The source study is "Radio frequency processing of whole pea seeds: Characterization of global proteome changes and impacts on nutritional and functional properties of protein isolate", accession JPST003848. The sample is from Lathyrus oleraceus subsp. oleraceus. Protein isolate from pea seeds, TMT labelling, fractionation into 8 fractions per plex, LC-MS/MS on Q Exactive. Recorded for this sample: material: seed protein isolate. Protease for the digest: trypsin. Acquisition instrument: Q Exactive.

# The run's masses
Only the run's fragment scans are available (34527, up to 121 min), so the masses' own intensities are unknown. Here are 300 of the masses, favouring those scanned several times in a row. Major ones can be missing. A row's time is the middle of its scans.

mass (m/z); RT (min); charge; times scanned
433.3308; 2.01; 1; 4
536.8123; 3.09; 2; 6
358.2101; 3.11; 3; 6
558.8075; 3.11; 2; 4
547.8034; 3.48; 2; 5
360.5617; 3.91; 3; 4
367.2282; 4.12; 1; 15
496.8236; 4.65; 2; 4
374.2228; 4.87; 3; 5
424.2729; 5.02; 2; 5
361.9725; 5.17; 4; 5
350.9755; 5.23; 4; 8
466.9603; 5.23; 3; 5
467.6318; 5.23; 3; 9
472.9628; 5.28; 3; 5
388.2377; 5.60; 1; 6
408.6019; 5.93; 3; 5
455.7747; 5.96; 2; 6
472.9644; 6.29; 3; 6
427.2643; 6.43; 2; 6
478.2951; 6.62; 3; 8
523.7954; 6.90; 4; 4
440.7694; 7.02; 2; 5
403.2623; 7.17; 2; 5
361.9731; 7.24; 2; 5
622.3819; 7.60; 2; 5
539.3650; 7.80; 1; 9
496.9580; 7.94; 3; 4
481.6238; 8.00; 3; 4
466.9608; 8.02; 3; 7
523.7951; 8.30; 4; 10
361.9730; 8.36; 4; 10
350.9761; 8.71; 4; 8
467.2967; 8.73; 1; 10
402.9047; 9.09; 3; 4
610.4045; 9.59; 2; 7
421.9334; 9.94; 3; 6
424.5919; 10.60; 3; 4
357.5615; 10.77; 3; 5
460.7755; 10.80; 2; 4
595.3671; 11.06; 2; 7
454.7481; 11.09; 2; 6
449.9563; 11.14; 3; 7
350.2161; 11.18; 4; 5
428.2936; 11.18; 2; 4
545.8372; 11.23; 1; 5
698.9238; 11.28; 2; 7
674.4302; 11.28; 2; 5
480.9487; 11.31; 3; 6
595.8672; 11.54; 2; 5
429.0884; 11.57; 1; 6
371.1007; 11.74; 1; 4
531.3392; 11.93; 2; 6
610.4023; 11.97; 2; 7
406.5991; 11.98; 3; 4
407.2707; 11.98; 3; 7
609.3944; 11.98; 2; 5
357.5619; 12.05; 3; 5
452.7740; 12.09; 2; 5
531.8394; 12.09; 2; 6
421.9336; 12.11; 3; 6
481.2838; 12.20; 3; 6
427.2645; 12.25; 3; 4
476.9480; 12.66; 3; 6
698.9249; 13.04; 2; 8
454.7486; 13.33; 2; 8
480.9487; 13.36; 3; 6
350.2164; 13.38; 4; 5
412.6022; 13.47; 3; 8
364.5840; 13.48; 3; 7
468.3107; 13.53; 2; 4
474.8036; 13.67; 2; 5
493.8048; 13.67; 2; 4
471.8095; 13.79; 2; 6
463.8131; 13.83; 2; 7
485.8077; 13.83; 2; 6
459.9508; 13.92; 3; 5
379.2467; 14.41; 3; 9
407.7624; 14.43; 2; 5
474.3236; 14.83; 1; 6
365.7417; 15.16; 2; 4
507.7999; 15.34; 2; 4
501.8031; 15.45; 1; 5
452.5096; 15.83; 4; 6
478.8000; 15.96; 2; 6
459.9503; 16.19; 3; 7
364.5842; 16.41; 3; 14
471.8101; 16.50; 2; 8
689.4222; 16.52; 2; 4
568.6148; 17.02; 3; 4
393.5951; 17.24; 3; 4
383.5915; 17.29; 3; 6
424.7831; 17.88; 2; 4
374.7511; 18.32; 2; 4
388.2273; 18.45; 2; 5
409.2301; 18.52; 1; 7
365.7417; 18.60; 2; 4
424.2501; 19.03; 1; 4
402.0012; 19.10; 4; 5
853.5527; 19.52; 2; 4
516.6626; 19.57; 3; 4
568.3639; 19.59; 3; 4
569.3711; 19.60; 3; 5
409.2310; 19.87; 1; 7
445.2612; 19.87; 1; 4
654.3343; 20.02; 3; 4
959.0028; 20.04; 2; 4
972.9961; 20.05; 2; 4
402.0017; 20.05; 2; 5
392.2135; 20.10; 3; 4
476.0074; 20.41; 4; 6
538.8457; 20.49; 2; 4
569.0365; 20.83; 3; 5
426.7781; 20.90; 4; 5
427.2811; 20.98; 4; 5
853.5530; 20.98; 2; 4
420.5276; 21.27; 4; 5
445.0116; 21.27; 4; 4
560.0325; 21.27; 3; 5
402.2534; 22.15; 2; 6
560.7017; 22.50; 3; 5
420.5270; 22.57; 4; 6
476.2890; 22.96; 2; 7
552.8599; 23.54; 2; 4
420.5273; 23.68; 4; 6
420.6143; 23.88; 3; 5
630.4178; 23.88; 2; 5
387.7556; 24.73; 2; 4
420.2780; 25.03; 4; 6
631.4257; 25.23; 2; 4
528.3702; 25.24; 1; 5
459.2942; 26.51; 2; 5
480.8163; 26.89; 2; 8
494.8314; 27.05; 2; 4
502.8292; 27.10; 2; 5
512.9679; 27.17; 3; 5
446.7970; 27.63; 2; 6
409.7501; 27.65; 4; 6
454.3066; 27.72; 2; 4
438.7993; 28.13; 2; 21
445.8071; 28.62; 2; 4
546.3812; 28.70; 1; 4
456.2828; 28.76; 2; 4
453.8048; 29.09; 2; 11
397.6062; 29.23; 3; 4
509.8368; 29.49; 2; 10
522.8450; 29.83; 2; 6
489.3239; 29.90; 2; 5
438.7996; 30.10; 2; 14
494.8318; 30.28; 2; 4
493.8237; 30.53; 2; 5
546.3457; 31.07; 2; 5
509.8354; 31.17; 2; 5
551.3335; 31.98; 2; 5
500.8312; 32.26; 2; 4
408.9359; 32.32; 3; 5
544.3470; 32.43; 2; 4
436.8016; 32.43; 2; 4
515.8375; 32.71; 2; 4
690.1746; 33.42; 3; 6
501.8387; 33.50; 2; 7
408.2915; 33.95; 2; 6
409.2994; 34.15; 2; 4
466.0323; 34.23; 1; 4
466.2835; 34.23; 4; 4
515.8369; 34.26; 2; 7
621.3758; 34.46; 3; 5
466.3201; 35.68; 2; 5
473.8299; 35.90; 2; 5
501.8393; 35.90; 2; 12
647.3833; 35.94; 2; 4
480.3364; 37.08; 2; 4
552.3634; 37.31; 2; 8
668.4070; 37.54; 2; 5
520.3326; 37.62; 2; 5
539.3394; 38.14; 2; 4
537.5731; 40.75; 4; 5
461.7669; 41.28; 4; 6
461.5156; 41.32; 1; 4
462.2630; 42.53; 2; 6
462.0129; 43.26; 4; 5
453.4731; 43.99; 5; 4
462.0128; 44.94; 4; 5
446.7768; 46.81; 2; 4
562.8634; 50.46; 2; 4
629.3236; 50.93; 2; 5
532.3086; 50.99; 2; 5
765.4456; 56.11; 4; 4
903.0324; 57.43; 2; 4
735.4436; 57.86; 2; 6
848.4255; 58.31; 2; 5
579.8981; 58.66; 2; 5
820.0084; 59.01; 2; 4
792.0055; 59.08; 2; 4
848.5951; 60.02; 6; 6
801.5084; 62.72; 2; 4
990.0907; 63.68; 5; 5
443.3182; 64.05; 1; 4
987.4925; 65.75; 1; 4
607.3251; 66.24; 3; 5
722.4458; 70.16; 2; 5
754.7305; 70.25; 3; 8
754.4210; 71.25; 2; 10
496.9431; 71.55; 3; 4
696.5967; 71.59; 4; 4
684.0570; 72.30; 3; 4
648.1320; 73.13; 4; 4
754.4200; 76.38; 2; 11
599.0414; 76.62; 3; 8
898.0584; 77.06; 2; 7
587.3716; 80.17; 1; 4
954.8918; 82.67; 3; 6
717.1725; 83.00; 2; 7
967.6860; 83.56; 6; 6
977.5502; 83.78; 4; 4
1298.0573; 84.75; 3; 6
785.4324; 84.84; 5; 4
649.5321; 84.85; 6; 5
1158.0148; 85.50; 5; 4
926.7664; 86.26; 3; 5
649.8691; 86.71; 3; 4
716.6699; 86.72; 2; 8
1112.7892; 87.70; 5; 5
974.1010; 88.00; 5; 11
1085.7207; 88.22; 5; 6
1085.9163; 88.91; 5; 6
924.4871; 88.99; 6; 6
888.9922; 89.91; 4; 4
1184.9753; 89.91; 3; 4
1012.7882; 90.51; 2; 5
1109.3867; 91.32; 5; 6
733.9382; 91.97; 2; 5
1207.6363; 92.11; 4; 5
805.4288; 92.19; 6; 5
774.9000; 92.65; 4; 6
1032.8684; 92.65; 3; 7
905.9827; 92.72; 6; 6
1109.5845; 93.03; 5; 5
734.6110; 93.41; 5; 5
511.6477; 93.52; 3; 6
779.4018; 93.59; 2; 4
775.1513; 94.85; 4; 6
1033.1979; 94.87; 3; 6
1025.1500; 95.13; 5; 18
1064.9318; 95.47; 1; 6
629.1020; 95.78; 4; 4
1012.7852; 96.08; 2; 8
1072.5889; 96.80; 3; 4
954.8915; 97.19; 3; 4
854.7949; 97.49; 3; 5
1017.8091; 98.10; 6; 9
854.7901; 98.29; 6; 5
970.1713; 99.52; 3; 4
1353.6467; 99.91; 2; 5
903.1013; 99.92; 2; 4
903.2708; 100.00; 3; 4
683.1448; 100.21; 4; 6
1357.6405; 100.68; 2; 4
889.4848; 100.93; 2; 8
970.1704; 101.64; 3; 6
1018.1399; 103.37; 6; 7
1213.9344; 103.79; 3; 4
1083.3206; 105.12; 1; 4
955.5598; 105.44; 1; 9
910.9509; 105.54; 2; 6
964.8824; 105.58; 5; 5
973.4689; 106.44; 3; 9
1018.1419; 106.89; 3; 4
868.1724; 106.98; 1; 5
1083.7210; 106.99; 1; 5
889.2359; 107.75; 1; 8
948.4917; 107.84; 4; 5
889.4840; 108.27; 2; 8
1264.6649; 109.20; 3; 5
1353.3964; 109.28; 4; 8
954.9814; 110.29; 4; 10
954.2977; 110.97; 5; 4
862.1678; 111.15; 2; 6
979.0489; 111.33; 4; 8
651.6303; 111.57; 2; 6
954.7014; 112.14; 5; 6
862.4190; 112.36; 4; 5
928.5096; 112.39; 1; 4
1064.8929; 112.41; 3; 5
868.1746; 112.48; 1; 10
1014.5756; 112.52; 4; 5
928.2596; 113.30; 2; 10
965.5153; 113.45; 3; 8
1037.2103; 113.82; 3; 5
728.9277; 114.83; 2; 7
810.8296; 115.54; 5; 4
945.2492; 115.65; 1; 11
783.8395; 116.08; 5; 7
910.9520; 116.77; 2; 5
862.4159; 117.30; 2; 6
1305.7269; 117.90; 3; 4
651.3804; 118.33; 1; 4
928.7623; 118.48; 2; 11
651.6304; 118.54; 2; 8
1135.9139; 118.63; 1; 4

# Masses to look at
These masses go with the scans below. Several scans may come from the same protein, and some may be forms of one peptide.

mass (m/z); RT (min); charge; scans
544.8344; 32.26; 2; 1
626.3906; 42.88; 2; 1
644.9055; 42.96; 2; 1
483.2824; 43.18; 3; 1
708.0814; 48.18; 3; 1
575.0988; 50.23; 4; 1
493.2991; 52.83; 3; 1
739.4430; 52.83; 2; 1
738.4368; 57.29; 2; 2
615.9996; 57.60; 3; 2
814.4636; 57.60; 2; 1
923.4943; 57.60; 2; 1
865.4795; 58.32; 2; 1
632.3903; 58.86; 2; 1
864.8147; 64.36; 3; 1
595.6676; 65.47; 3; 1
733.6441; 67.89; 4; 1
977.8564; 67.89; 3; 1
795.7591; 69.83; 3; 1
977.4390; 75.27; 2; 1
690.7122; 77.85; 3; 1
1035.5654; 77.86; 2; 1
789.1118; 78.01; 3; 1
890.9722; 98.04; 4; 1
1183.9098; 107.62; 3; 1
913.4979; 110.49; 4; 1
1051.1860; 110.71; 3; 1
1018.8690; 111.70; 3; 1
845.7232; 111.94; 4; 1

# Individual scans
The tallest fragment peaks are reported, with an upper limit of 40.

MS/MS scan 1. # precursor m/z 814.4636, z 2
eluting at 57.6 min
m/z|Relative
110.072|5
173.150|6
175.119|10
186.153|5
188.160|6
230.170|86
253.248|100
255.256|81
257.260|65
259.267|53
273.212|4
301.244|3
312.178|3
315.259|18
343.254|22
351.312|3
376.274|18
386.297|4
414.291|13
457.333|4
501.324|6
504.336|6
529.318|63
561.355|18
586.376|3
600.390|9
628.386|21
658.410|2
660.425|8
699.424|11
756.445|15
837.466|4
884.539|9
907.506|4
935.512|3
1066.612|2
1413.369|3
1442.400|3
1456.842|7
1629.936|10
Peptide call: unassigned

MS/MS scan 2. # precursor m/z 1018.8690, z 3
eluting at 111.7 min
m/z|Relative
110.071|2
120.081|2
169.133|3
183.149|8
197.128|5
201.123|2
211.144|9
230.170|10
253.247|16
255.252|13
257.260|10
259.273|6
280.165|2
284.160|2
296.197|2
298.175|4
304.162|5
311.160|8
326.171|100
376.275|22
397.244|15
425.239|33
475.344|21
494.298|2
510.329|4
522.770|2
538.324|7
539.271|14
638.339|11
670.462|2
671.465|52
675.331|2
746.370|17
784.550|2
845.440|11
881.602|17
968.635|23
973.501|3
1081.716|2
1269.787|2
Peptide call: (tmt)-AMGDAAVQAAASIGYIGVGTVEFLLDER with an M+1 precursor, probability 60%
Fragment assignments:
  120.081 Imm-F
  230.170 intact tag
  304.162 y2
  675.331 b5
  746.370 b6
  845.440 b7
  973.501 b8

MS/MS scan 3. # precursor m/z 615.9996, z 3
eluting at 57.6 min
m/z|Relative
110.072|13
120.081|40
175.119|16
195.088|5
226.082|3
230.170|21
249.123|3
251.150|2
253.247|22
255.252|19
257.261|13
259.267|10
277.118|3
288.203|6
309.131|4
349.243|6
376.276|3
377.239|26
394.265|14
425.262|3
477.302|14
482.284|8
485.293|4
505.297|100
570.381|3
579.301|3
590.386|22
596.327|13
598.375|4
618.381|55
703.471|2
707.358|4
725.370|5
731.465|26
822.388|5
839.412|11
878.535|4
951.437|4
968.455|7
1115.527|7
Peptide call: (tmt)-FQLLFENENGHIR, probability 75%
Fragment assignments:
  110.072 Imm-H
  120.081 Imm-F
  175.119 y1
  195.088 internal-GH
  230.170 intact tag
  249.123 internal-FE-CO
  251.150 internal-HI
  277.118 internal-FE
  288.203 y2
  309.131 internal-NGH
  349.243 a1
  377.239 b1
  425.262 y3
  477.302 a2
  482.284 y4
  505.297 b2
  579.301 y5-NH3
  590.386 a3
  596.327 y5
  618.381 b3
  703.471 a4
  707.358 y6-H2O
  725.370 y6
  731.465 b4
  822.388 y7-NH3
  839.412 y7
  878.535 b5
  951.437 y8-NH3
  968.455 y8
  1115.527 y9

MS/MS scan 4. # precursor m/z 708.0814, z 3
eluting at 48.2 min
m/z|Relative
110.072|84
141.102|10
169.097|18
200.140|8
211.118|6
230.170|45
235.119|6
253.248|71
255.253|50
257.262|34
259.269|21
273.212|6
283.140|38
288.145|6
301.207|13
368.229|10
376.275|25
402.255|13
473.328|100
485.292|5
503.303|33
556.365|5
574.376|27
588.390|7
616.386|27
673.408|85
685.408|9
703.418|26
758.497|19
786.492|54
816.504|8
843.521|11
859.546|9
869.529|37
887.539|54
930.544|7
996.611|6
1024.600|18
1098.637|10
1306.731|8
Peptide call: (tmt)-ATTLGLTHPANIETPK(tmt), probability 99%
Fragment assignments:
  110.072 Imm-H
  141.102 internal-PA-CO
  169.097 internal-PA
  230.170 intact tag
  235.119 internal-HP
  273.212 a1
  283.140 internal-PAN
  301.207 b1
  376.275 y1
  402.255 b2
  473.328 y2
  485.292 b3-H2O
  503.303 b3
  556.365 y3-H2O
  574.376 y3
  588.390 a4
  616.386 b4
  673.408 b5
  685.408 y4-H2O
  703.418 y4
  758.497 a6
  786.492 b6
  816.504 y5
  859.546 a7
  869.529 b7-H2O
  887.539 b7
  930.544 y6
  1024.600 b8
  1098.637 y8
  1306.731 b11

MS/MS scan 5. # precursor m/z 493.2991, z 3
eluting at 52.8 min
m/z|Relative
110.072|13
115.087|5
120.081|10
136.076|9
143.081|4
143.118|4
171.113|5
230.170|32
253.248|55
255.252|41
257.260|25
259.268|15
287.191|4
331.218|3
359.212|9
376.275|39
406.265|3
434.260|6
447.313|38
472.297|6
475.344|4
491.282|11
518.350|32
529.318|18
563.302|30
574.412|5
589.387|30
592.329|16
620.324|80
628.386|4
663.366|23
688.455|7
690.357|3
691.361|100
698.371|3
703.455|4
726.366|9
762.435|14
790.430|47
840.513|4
Peptide call: (tmt)-GFGEAVVAAAK(tmt), probability 99%
Fragment assignments:
  115.087 internal-AA-CO
  120.081 Imm-F
  143.081 internal-AA
  143.118 internal-AV-CO
  171.113 internal-AV
  230.170 intact tag
  287.191 b1
  376.275 y1
  406.265 a2
  434.260 b2
  447.313 y2
  491.282 b3
  518.350 y3
  589.387 y4
  592.329 a4
  620.324 b4
  663.366 a5
  688.455 y5
  691.361 b5
  762.435 a6
  790.430 b6

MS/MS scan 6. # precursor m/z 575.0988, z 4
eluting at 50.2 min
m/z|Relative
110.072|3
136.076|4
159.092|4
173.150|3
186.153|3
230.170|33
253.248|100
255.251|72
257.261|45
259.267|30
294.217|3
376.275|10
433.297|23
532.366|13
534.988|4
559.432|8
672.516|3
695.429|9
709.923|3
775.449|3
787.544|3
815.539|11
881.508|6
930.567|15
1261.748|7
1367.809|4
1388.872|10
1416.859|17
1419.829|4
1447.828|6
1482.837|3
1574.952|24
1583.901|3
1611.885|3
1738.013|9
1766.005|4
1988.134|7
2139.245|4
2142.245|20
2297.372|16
Peptide call: (tmt)-K(tmt)IDDK(tmt)EWYVGK(tmt), probability 99%
Fragment assignments:
  136.076 Imm-Y
  159.092 Imm-W
  230.170 intact tag
  294.217 b1++
  376.275 y1
  433.297 y2
  532.366 y3
  534.988 b7+++
  559.432 a1
  672.516 a2
  695.429 y4
  787.544 a3
  815.539 b3
  881.508 y5
  930.567 b4
  1367.809 y7
  1388.872 a6
  1416.859 b6
  1482.837 y8
  1738.013 a8
  1766.005 b8
  2297.372 parent

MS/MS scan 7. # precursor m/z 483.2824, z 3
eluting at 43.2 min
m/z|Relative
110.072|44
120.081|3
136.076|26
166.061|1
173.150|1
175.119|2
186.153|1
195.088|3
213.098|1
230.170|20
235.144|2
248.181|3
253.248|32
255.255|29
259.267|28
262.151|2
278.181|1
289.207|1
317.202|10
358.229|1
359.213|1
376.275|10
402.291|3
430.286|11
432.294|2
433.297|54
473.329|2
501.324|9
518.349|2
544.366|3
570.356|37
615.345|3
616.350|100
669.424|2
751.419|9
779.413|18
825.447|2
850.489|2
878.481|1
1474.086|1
Peptide call: (tmt)-SLADYVHGK(tmt), probability 99%
Fragment assignments:
  110.072 Imm-H
  136.076 Imm-Y
  195.088 internal-HG
  230.170 intact tag
  289.207 a1
  317.202 b1
  376.275 y1
  402.291 a2
  430.286 b2
  433.297 y2
  473.329 a3
  501.324 b3
  570.356 y3
  616.350 b4
  669.424 y4
  751.419 a5
  779.413 b5
  850.489 a6
  878.481 b6

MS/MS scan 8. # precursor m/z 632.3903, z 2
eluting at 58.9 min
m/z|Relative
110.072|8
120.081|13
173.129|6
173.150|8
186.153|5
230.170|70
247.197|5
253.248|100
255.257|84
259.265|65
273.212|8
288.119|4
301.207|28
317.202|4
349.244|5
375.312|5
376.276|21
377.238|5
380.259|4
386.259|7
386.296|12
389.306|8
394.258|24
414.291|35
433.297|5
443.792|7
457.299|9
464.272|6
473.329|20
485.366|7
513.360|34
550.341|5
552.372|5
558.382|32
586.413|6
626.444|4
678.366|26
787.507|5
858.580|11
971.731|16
Peptide call: (tmt)-FSVDLPK(tmt), probability 90%
Fragment assignments:
  120.081 Imm-F
  230.170 intact tag
  349.244 a1
  376.276 y1
  377.238 b1
  464.272 b2
  473.329 y2
  586.413 y3
  678.366 b4

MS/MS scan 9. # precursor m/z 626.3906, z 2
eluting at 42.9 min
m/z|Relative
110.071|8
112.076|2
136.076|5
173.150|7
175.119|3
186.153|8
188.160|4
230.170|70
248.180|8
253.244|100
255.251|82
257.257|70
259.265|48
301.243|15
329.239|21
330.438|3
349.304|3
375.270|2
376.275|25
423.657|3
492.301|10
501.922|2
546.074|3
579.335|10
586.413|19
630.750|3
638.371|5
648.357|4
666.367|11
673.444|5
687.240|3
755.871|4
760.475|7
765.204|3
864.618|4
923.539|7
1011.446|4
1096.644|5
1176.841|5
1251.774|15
Peptide call: (tmt)-VYSSPIK(tmt), probability 99%
Fragment assignments:
  136.076 Imm-Y
  230.170 intact tag
  301.243 a1
  329.239 b1
  376.275 y1
  492.301 b2
  579.335 b3
  586.413 y3
  638.371 a4
  648.357 b4-H2O
  666.367 b4
  673.444 y4
  760.475 y5
  923.539 y6
  1251.774 parent

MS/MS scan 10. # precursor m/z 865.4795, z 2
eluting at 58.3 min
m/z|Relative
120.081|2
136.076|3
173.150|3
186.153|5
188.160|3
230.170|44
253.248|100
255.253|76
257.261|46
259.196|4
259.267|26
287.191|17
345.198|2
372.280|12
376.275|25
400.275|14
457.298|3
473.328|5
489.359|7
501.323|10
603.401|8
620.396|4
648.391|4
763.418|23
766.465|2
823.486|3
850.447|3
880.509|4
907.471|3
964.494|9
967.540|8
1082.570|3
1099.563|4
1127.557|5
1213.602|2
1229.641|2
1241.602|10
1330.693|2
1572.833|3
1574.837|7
Peptide call: (tmt)-GLTFDSGGYNIK(tmt), probability 99%
Fragment assignments:
  120.081 Imm-F
  136.076 Imm-Y
  230.170 intact tag
  259.196 a1
  287.191 b1
  372.280 a2
  376.275 y1
  400.275 b2
  473.328 a3
  489.359 y2
  501.323 b3
  603.401 y3
  620.396 a4
  648.391 b4
  763.418 b5
  766.465 y4
  823.486 y5
  850.447 b6
  880.509 y6
  907.471 b7
  964.494 b8
  967.540 y7
  1082.570 y8
  1099.563 a9
  1127.557 b9
  1213.602 a10
  1229.641 y9
  1241.602 b10
  1330.693 y10

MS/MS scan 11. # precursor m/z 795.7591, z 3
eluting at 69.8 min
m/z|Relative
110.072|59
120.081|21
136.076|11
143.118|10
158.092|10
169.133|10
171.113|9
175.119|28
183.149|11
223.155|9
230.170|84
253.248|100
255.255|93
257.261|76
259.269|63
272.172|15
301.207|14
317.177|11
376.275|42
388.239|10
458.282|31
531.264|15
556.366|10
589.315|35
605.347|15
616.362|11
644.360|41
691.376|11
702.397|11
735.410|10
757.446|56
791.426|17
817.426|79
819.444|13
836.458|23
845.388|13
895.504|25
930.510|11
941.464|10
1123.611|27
Peptide call: (tmt)-VEWLHIDM(ox)AGPVWNDK(tmt) with an M+1 precursor, probability 55%; alternatively (tmt)-VEWLH(ox)IDMAGPVWNDK(tmt) with an M+1 precursor, probability 10%; alternatively (tmt)-VEWLHIDMAGP(ox)VWNDK(tmt) with an M+1 precursor, probability 5%
The site of the modification is ambiguous.
Fragment assignments (top candidate):
  110.072 Imm-H
  230.170 intact tag
  376.275 y1
  458.282 b2
  605.347 y3
  616.362 a3
  644.360 b3
  757.446 b4
  791.426 y4

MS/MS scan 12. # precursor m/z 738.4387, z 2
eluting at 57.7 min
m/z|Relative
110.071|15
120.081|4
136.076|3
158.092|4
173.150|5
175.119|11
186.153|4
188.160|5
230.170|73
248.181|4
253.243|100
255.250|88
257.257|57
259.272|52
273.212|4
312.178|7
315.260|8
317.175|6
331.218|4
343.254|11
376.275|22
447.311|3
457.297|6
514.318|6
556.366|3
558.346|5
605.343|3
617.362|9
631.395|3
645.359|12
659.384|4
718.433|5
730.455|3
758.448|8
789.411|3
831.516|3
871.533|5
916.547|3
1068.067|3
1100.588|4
Peptide call: (tmt)-LNGMLLNDK(tmt), probability 65%; alternatively (tmt)-LNGMLINDK(tmt), probability 35%
The I/L forms fit the peaks equally well.
Fragment assignments (top candidate):
  230.170 intact tag
  315.260 a1
  343.254 b1
  376.275 y1
  457.297 b2
  514.318 b3
  605.343 y3
  617.362 a4
  645.359 b4
  718.433 y4
  758.448 b5
  831.516 y5
  871.533 b6
  1100.588 b8

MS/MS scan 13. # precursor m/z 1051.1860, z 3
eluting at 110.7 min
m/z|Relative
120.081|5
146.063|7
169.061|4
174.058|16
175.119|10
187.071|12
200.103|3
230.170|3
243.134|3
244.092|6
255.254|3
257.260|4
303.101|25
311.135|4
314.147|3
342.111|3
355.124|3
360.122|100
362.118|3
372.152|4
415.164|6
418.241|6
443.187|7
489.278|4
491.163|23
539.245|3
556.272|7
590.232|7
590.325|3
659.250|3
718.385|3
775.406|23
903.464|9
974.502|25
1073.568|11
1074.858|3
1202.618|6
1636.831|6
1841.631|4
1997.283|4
Peptide call: (ac)-MEGMVSAIDQQALVSSFLEVAQGQTAATAR, probability 99%
Fragment assignments:
  120.081 Imm-F
  146.063 a1
  169.061 internal-EG-H2O
  174.058 b1
  175.119 y1
  187.071 internal-EG
  200.103 internal-QA
  243.134 internal-LE
  244.092 internal-DQ
  303.101 b2
  314.147 internal-QGQ
  342.111 b3-H2O
  360.122 b3
  372.152 internal-DQQ
  418.241 y4
  443.187 internal-DQQA
  489.278 y5
  491.163 b4
  590.232 b5
  590.325 y6
  659.250 b6-H2O
  718.385 y7
  775.406 y8
  903.464 y9
  974.502 y10
  1073.568 y11
  1202.618 y12
  1636.831 y16

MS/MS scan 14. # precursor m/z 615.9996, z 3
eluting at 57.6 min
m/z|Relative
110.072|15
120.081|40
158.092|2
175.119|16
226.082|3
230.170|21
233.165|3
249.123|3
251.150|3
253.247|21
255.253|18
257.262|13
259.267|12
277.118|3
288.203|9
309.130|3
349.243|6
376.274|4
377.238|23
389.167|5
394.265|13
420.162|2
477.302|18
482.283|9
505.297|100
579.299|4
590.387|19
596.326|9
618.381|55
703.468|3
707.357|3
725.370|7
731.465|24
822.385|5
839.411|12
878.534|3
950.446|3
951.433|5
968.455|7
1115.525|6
Peptide call: (tmt)-FQLLFENENGHIR, probability 75%
Fragment assignments:
  110.072 Imm-H
  120.081 Imm-F
  158.092 y1-NH3
  175.119 y1
  230.170 intact tag
  249.123 internal-FE-CO
  251.150 internal-HI
  277.118 internal-FE
  288.203 y2
  309.130 internal-NGH
  349.243 a1
  377.238 b1
  477.302 a2
  482.283 y4
  505.297 b2
  579.299 y5-NH3
  590.387 a3
  596.326 y5
  618.381 b3
  703.468 a4
  707.357 y6-H2O
  725.370 y6
  731.465 b4
  822.385 y7-NH3
  839.411 y7
  878.534 b5
  950.446 y8-H2O
  951.433 y8-NH3
  968.455 y8
  1115.525 y9

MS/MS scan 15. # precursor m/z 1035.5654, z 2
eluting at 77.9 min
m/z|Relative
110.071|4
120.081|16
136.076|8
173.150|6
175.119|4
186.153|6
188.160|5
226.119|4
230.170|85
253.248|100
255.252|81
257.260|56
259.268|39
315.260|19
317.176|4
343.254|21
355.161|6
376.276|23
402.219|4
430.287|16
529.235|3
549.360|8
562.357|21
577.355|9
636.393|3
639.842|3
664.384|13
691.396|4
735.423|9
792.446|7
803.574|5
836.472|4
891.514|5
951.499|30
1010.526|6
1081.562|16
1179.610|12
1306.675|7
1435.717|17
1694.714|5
Peptide call: (tmt)-ISFSATDIDVTEWK(tmt), probability 99%
Fragment assignments:
  120.081 Imm-F
  230.170 intact tag
  315.260 a1
  343.254 b1
  376.276 y1
  430.287 b2
  549.360 a3
  562.357 y2
  577.355 b3
  636.393 a4
  664.384 b4
  691.396 y3
  735.423 b5
  792.446 y4
  836.472 b6
  891.514 y5
  951.499 b7
  1179.610 b9

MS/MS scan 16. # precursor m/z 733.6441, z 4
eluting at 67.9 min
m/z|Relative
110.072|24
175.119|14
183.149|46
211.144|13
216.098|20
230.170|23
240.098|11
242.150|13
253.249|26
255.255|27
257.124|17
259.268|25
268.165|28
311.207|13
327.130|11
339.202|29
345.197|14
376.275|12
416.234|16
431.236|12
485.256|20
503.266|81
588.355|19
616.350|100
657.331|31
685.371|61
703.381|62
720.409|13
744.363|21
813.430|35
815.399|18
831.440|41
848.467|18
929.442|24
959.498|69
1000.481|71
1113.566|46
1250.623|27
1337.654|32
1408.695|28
Peptide call: (tmt)-DASLSQQIPIGALASHLANASPEQQR, probability 99%
Fragment assignments:
  110.072 Imm-H
  175.119 y1
  183.149 internal-IP-CO
  211.144 internal-IP
  216.098 internal-SQ
  230.170 intact tag
  242.150 internal-QI
  257.124 internal-QQ
  268.165 internal-PIG
  339.202 internal-QIP
  345.197 b1
  416.234 b2
  431.236 y3
  485.256 b3-H2O
  503.266 b3
  588.355 a4
  616.350 b4
  657.331 y5
  685.371 b5-H2O
  703.381 b5
  744.363 y6
  813.430 b6-H2O
  815.399 y7
  831.440 b6
  929.442 y8
  959.498 b7
  1000.481 y9
  1113.566 y10
  1250.623 y11
  1337.654 y12
  1408.695 y13

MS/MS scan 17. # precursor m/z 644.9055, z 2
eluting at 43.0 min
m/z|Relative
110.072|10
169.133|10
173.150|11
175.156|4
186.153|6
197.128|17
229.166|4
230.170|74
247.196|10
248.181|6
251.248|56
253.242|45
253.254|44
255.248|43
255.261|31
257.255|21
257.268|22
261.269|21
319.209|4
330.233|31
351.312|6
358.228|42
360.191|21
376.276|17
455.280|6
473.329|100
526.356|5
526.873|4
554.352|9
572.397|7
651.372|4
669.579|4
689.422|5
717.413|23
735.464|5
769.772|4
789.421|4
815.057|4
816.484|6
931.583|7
Peptide call: (tmt)-QPVYVPK(tmt), probability 99%
Fragment assignments:
  230.170 intact tag
  330.233 a1
  358.228 b1
  360.191 internal-PVY
  376.276 y1
  455.280 b2
  473.329 y2
  526.356 a3
  554.352 b3
  572.397 y3
  689.422 a4
  717.413 b4
  735.464 y4
  816.484 b5
  931.583 y6

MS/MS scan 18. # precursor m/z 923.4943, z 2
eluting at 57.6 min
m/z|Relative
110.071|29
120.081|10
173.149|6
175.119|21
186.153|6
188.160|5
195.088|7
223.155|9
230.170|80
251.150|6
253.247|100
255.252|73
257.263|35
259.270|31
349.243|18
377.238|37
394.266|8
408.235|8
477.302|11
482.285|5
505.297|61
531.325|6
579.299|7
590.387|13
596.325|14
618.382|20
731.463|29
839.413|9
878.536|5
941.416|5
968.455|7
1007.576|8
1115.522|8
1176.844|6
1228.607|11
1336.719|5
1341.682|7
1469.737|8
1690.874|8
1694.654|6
Peptide call: (tmt)-FQLLFENENGHIR, probability 75%
Fragment assignments:
  110.071 Imm-H
  120.081 Imm-F
  175.119 y1
  195.088 internal-GH
  223.155 internal-HI-CO
  230.170 intact tag
  251.150 internal-HI
  349.243 a1
  377.238 b1
  408.235 y3-NH3
  477.302 a2
  482.285 y4
  505.297 b2
  579.299 y5-NH3
  590.387 a3
  596.325 y5
  618.382 b3
  731.463 b4
  839.413 y7
  878.536 b5
  968.455 y8
  1007.576 b6
  1115.522 y9
  1228.607 y10
  1341.682 y11
  1469.737 y12

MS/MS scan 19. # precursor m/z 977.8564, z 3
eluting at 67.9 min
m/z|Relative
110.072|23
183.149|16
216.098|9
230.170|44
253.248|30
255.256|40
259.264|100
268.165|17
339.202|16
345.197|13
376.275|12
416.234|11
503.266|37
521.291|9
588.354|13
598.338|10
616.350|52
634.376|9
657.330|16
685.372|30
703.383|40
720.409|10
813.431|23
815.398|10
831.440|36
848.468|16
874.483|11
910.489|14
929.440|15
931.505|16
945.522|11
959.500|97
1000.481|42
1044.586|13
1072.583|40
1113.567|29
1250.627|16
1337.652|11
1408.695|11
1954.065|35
The same neutral mass as scan 16, at another charge and at about the same time. Shared peaks include that scan's y5, y7, y8, y9, y10, y11, y12 and y13.
Peptide call: (tmt)-DASLSQQIPIGALASHLANASPEQQR, probability 99%
Fragment assignments:
  110.072 Imm-H
  216.098 internal-SQ
  230.170 intact tag
  268.165 internal-PIG
  339.202 internal-QIP
  345.197 b1
  416.234 b2
  503.266 b3
  588.354 a4
  598.338 b4-H2O
  616.350 b4
  657.330 y5
  685.372 b5-H2O
  703.383 b5
  813.431 b6-H2O
  815.398 y7
  831.440 b6
  929.440 y8
  931.505 a7
  959.500 b7
  1000.481 y9
  1044.586 a8
  1072.583 b8
  1113.567 y10
  1250.627 y11
  1337.652 y12
  1408.695 y13

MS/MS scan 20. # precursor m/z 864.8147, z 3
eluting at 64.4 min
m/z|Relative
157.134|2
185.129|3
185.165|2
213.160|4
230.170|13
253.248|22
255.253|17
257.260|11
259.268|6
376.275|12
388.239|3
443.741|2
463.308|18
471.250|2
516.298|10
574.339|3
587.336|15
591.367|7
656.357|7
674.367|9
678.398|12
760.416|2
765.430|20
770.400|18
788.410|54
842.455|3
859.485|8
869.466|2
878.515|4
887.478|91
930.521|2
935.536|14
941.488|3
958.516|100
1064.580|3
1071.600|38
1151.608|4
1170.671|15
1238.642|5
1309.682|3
Peptide call: (tmt)-SAQASNVAIVLASSEGLSSQSK(tmt), probability 99%
Fragment assignments:
  157.134 internal-AI-CO
  185.129 internal-AI
  185.165 internal-IV-CO
  213.160 internal-IV
  230.170 intact tag
  376.275 y1
  388.239 b2
  463.308 y2
  516.298 b3
  574.339 y3-NH3
  587.336 b4
  591.367 y3
  656.357 b5-H2O
  674.367 b5
  678.398 y4
  760.416 a6
  765.430 y5
  770.400 b6-H2O
  788.410 b6
  859.485 a7
  869.466 b7-H2O
  878.515 y6
  887.478 b7
  930.521 a8
  935.536 y7
  941.488 b8-NH3
  958.516 b8
  1064.580 y8
  1071.600 b9
  1151.608 y9
  1170.671 b10
  1238.642 y10
  1309.682 y11

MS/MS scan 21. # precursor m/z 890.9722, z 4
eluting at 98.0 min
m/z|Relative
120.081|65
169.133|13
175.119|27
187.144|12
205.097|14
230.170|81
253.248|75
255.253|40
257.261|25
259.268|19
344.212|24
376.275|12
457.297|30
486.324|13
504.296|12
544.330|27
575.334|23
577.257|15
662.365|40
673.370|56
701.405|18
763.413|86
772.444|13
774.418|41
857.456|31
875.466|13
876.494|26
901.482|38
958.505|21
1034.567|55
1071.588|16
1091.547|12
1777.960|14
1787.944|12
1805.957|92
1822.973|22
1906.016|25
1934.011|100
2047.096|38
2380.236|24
Peptide call: (tmt)-NLSETTTDDELK(tmt)QIFGEFGTITSAVVMR, probability 99%
Fragment assignments:
  120.081 Imm-F
  175.119 y1
  205.097 internal-FG
  230.170 intact tag
  344.212 b1
  457.297 b2
  486.324 internal-K(tmt)Q
  504.296 y4
  544.330 b3
  575.334 y5
  662.365 y6
  673.370 b4
  763.413 y7
  774.418 b5
  857.456 b6-H2O
  875.466 b6
  876.494 y8
  958.505 b7-H2O
  1034.567 y10
  1091.547 b8
  1777.960 a12
  1787.944 b12-H2O
  1805.957 b12
  1906.016 a13
  1934.011 b13
  2047.096 b14
  2380.236 b17

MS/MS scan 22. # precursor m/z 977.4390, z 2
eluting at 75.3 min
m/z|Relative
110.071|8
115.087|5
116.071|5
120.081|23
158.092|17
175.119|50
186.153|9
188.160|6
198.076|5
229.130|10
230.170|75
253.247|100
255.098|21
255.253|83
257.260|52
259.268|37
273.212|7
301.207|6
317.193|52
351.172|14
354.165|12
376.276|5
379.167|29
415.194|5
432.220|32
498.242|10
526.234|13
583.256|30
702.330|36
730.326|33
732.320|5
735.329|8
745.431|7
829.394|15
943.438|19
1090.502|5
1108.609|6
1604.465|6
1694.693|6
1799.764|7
Peptide call: [+229.1629]-C[+45.9877]FGFVNFESTDDAAR, probability 90%
Fragment assignments:
  120.081 Imm-F
  158.092 y1-NH3
  175.119 y1
  229.130 y2-NH3
  230.170 intact tag
  317.193 y3
  351.172 a1
  379.167 b1
  415.194 y4-NH3
  432.220 y4
  498.242 a2
  526.234 b2
  583.256 b3
  702.330 a4
  730.326 b4
  735.329 y7
  829.394 b5
  943.438 b6
  1090.502 b7

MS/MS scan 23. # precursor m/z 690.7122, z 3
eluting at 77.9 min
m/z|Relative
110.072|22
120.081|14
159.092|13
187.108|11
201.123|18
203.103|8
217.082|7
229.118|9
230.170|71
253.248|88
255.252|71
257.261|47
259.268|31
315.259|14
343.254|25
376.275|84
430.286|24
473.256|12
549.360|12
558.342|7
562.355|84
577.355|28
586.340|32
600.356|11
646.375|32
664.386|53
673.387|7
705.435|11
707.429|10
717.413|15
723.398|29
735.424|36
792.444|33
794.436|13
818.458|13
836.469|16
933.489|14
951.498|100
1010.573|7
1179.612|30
Same neutral mass as scan 15, at another charge and at about the same time. Shared peaks include scan 15's b4, b5, b6, b7, b9, y1, y2 and y4.
Peptide call: (tmt)-ISFSATDIDVTEWK(tmt), probability 99%
Fragment assignments:
  120.081 Imm-F
  159.092 Imm-W
  201.123 internal-VT
  217.082 internal-TD
  229.118 internal-DI
  230.170 intact tag
  315.259 a1
  343.254 b1
  376.275 y1
  430.286 b2
  549.360 a3
  562.355 y2
  577.355 b3
  646.375 b4-H2O
  664.386 b4
  673.387 y3-H2O
  707.429 a5
  717.413 b5-H2O
  735.424 b5
  792.444 y4
  818.458 b6-H2O
  836.469 b6
  933.489 b7-H2O
  951.498 b7
  1179.612 b9

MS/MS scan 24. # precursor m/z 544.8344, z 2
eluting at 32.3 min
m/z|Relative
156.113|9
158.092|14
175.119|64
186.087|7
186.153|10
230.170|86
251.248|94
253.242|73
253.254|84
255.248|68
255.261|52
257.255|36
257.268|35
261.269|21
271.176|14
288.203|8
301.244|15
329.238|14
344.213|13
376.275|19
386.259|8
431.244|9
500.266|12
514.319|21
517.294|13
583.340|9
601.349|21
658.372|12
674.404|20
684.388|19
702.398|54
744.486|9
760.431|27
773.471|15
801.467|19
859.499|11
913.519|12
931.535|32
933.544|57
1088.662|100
Peptide call: (tmt)-VGQSTVLR, probability 99%
Fragment assignments:
  158.092 y1-NH3
  175.119 y1
  230.170 intact tag
  271.176 y2-NH3
  288.203 y2
  301.244 a1
  329.238 b1
  386.259 b2
  514.319 b3
  583.340 b4-H2O
  601.349 b4
  674.404 a5
  684.388 b5-H2O
  702.398 b5
  760.431 y7
  773.471 a6
  801.467 b6
  1088.662 parent

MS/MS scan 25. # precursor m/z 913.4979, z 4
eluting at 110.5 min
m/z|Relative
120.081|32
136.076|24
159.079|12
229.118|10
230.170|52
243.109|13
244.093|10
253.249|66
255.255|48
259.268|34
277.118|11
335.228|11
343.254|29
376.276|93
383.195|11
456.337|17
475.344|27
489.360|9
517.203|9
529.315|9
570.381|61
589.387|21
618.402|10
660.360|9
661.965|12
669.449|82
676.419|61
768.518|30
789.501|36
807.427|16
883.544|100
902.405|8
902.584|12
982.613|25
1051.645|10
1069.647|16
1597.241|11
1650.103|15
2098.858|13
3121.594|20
Peptide call: (tmt)-ILNVVDVSYGGENGFNQAIELSAEILSNVK(tmt), probability 90%
Fragment assignments:
  120.081 Imm-F
  136.076 Imm-Y
  230.170 intact tag
  243.109 internal-NQ
  244.093 internal-EN
  343.254 b1
  376.276 y1
  456.337 b2
  475.344 y2
  570.381 b3
  589.387 y3
  669.449 b4
  676.419 y4
  768.518 b5
  789.501 y5
  883.544 b6
  902.584 y6
  982.613 b7
  1069.647 b8

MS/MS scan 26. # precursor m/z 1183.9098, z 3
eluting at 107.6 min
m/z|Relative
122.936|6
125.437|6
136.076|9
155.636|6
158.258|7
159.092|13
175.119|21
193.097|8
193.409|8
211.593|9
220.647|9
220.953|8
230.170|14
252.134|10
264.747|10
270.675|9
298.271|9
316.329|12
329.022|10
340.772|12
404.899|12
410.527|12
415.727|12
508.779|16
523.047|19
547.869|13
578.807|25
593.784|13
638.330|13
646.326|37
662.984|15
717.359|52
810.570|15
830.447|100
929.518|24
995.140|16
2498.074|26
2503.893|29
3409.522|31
Peptide call: [+229.1629]-ETADALVSTGLAELGYNYVNIDDC[+45.9877]WSSVIR, probability 60%
Fragment assignments:
  136.076 Imm-Y
  159.092 Imm-W
  175.119 y1
  230.170 intact tag
  646.326 b4
  717.359 b5
  830.447 b6
  929.518 b7

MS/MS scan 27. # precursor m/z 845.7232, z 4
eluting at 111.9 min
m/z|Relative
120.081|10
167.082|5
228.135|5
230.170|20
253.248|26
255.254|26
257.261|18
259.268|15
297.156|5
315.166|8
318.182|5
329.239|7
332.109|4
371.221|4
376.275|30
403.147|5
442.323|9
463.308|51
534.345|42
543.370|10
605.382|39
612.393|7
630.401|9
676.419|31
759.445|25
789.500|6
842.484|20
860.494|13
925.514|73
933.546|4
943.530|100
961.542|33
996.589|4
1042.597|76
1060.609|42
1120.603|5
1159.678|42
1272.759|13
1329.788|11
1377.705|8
Peptide call: (tmt)-VLTSETTVVLGFLNSLVGAESDELAAASK(tmt), probability 99%
Fragment assignments:
  120.081 Imm-F
  228.135 internal-LN
  230.170 intact tag
  297.156 internal-LNS-H2O
  315.166 internal-LNS
  318.182 internal-LGF
  329.239 b1
  332.109 internal-ESD
  376.275 y1
  403.147 internal-AESD
  442.323 b2
  463.308 y2
  534.345 y3
  543.370 b3
  605.382 y4
  612.393 b4-H2O
  630.401 b4
  676.419 y5
  759.445 b5
  789.500 y6
  842.484 b6-H2O
  860.494 b6
  933.546 a7
  943.530 b7-H2O
  961.542 b7
  1042.597 b8-H2O
  1060.609 b8
  1120.603 y9
  1159.678 b9
  1272.759 b10
  1329.788 b11
  1377.705 y12

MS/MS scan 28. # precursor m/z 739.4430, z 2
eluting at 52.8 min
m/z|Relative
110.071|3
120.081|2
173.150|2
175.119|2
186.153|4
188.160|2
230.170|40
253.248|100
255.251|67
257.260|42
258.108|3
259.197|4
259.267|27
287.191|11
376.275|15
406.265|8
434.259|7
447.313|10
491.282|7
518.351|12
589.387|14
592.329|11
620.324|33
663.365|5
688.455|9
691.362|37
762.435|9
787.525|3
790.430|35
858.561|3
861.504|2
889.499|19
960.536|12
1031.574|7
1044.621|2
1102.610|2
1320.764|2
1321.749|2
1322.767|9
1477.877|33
Same neutral mass as scan 5, in a different charge state and at about the same time. Shared peaks include scan 5's b4, b5, b6, y1, y2, y3, y4 and y5.
Peptide call: (tmt)-GFGEAVVAAAK(tmt), probability 99%
Fragment assignments:
  120.081 Imm-F
  230.170 intact tag
  258.108 internal-GEA
  259.197 a1
  287.191 b1
  376.275 y1
  406.265 a2
  434.259 b2
  447.313 y2
  491.282 b3
  518.351 y3
  589.387 y4
  592.329 a4
  620.324 b4
  663.365 a5
  688.455 y5
  691.362 b5
  762.435 a6
  787.525 y6
  790.430 b6
  858.561 y7
  861.504 a7
  889.499 b7
  960.536 b8
  1031.574 b9
  1044.621 y9
  1102.610 b10
  1477.877 parent

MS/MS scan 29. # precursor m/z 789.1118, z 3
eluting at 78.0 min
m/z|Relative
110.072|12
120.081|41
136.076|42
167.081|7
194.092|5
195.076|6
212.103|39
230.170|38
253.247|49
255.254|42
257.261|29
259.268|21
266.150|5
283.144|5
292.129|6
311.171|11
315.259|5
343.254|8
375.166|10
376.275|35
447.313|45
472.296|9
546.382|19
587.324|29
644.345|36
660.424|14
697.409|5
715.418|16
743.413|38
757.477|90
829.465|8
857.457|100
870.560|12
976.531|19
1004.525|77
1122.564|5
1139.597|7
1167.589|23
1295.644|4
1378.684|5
Peptide call: (tmt)-LEDGVNFYQTVIPNVAK(tmt), probability 99%
Fragment assignments:
  120.081 Imm-F
  136.076 Imm-Y
  212.103 internal-PN
  230.170 intact tag
  292.129 internal-YQ
  311.171 internal-PNV
  315.259 a1
  343.254 b1
  376.275 y1
  447.313 y2
  472.296 b2
  546.382 y3
  587.324 b3
  644.345 b4
  660.424 y4
  715.418 a5
  743.413 b5
  757.477 y5
  829.465 a6
  857.457 b6
  870.560 y6
  976.531 a7
  1004.525 b7
  1139.597 a8
  1167.589 b8
  1295.644 b9
  1378.684 b10-H2O

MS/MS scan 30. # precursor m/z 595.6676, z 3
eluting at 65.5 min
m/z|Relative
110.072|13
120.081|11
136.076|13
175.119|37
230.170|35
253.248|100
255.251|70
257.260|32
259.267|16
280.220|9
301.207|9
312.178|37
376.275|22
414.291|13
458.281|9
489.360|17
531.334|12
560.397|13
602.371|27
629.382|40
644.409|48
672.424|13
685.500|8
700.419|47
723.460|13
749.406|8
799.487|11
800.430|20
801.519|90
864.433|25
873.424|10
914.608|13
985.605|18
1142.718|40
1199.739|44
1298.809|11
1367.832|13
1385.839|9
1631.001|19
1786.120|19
Peptide call: (tmt)-AIASGAVLGLFEDHR, probability 99%
Fragment assignments:
  110.072 Imm-H
  120.081 Imm-F
  175.119 y1
  230.170 intact tag
  301.207 b1
  312.178 y2
  414.291 b2
  629.382 b5
  672.424 a6
  700.419 b6
  799.487 b7
  873.424 y7

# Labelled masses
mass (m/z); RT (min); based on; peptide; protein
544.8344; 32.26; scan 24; (tmt)-VGQSTVLR; Cytosol aminopeptidase domain-containing protein (A0A9D4X719)
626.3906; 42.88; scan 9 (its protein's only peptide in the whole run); (tmt)-VYSSPIK(tmt); protein disulfide-isomerase (A0A9D4X5R9) (rests on one peptide)
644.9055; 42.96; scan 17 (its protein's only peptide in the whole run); (tmt)-QPVYVPK(tmt); Pectinesterase (A0A9D4Y382) (rests on one peptide)
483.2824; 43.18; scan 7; (tmt)-SLADYVHGK(tmt); Alpha-galactosidase (A0A9D4WQZ0)
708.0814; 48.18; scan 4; (tmt)-ATTLGLTHPANIETPK(tmt); Cytosol aminopeptidase domain-containing protein (A0A9D4X719)
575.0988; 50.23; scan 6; (tmt)-K(tmt)IDDK(tmt)EWYVGK(tmt); Polyadenylate-binding protein (A0A9D4VN47)
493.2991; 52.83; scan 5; (tmt)-GFGEAVVAAAK(tmt); Cytosol aminopeptidase domain-containing protein (A0A9D4X719)
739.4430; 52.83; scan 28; (tmt)-GFGEAVVAAAK(tmt); Cytosol aminopeptidase domain-containing protein (A0A9D4X719)
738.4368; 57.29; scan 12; (tmt)-LNGMLLNDK(tmt) (I or L uncertain); Polyadenylate-binding protein (A0A9D4VN47)
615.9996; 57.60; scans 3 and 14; (tmt)-FQLLFENENGHIR (uncertain); -
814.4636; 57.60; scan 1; unknown; -
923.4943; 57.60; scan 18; (tmt)-FQLLFENENGHIR (uncertain); -
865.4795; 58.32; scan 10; (tmt)-GLTFDSGGYNIK(tmt); Cytosol aminopeptidase domain-containing protein (A0A9D4X719)
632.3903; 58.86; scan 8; (tmt)-FSVDLPK(tmt); Ethylene-responsive transcription factor 13 (A0A9D5BKB0)
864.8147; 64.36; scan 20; (tmt)-SAQASNVAIVLASSEGLSSQSK(tmt); Cytosol aminopeptidase domain-containing protein (A0A9D4X719)
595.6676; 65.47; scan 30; (tmt)-AIASGAVLGLFEDHR; Cytosol aminopeptidase domain-containing protein (A0A9D4X719)
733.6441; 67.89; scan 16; (tmt)-DASLSQQIPIGALASHLANASPEQQR; Polyadenylate-binding protein (A0A9D4VN47)
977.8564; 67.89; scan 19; (tmt)-DASLSQQIPIGALASHLANASPEQQR; Polyadenylate-binding protein (A0A9D4VN47)
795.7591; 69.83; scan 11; (tmt)-VEWLHIDM(ox)AGPVWNDK(tmt) with an M+1 precursor (uncertain); Cytosol aminopeptidase domain-containing protein (A0A9D4X719), if the peptide is right
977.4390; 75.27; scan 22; [+229.1629]-C[+45.9877]FGFVNFESTDDAAR; Polyadenylate-binding protein (A0A9D4VN47)
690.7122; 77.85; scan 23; (tmt)-ISFSATDIDVTEWK(tmt); Cytosol aminopeptidase domain-containing protein (A0A9D4X719)
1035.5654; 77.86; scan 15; (tmt)-ISFSATDIDVTEWK(tmt); Cytosol aminopeptidase domain-containing protein (A0A9D4X719)
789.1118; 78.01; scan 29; (tmt)-LEDGVNFYQTVIPNVAK(tmt); Protein disulfide-isomerase (A0A9D4VVN5)
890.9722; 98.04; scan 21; (tmt)-NLSETTTDDELK(tmt)QIFGEFGTITSAVVMR; Polyadenylate-binding protein (A0A9D4VN47)
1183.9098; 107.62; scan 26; [+229.1629]-ETADALVSTGLAELGYNYVNIDDC[+45.9877]WSSVIR (uncertain); Alpha-galactosidase (A0A9D4WQZ0), if the peptide is right
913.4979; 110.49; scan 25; (tmt)-ILNVVDVSYGGENGFNQAIELSAEILSNVK(tmt); Ethylene-responsive transcription factor 13 (A0A9D5BKB0)
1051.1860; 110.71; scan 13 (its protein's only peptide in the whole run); (ac)-MEGMVSAIDQQALVSSFLEVAQGQTAATAR; UBX domain-containing protein (A0A9D4XF23) (rests on one peptide)
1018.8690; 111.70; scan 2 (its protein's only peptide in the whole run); (tmt)-AMGDAAVQAAASIGYIGVGTVEFLLDER with an M+1 precursor (uncertain); Biotin carboxylase (A0A9D4VGS8), if the peptide is right (rests on one peptide)
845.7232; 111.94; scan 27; (tmt)-VLTSETTVVLGFLNSLVGAESDELAAASK(tmt); Protein disulfide-isomerase (A0A9D4VVN5)

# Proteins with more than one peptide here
- Scans 4, 5, 10, 15, 20, 23, 24, 28 and 30: 7 peptides of Cytosol aminopeptidase domain-containing protein (KIW84_040262, A0A9D4X719). These scans cover residues 55-84, 134-141, 167-199, 205-219 and 344-355 of its 574 residues. Scan 11 may belong here too.
- Scans 6, 12, 16, 19, 21 and 22: 5 peptides of Polyadenylate-binding protein (KIW84_073253, A0A9D4VN47). These scans cover residues 186-194, 223-250, 258-272, 281-291 and 552-577 of its 658 residues.
- Scans 8 and 25: 2 peptides of Ethylene-responsive transcription factor 13 (KIW84_013405, A0A9D5BKB0). These scans cover residues 214-220 and 294-323 of its 479 residues.
- Scans 27 and 29: 2 peptides of Protein disulfide-isomerase (KIW84_076133, A0A9D4VVN5). These scans cover residues 220-265 of its 583 residues.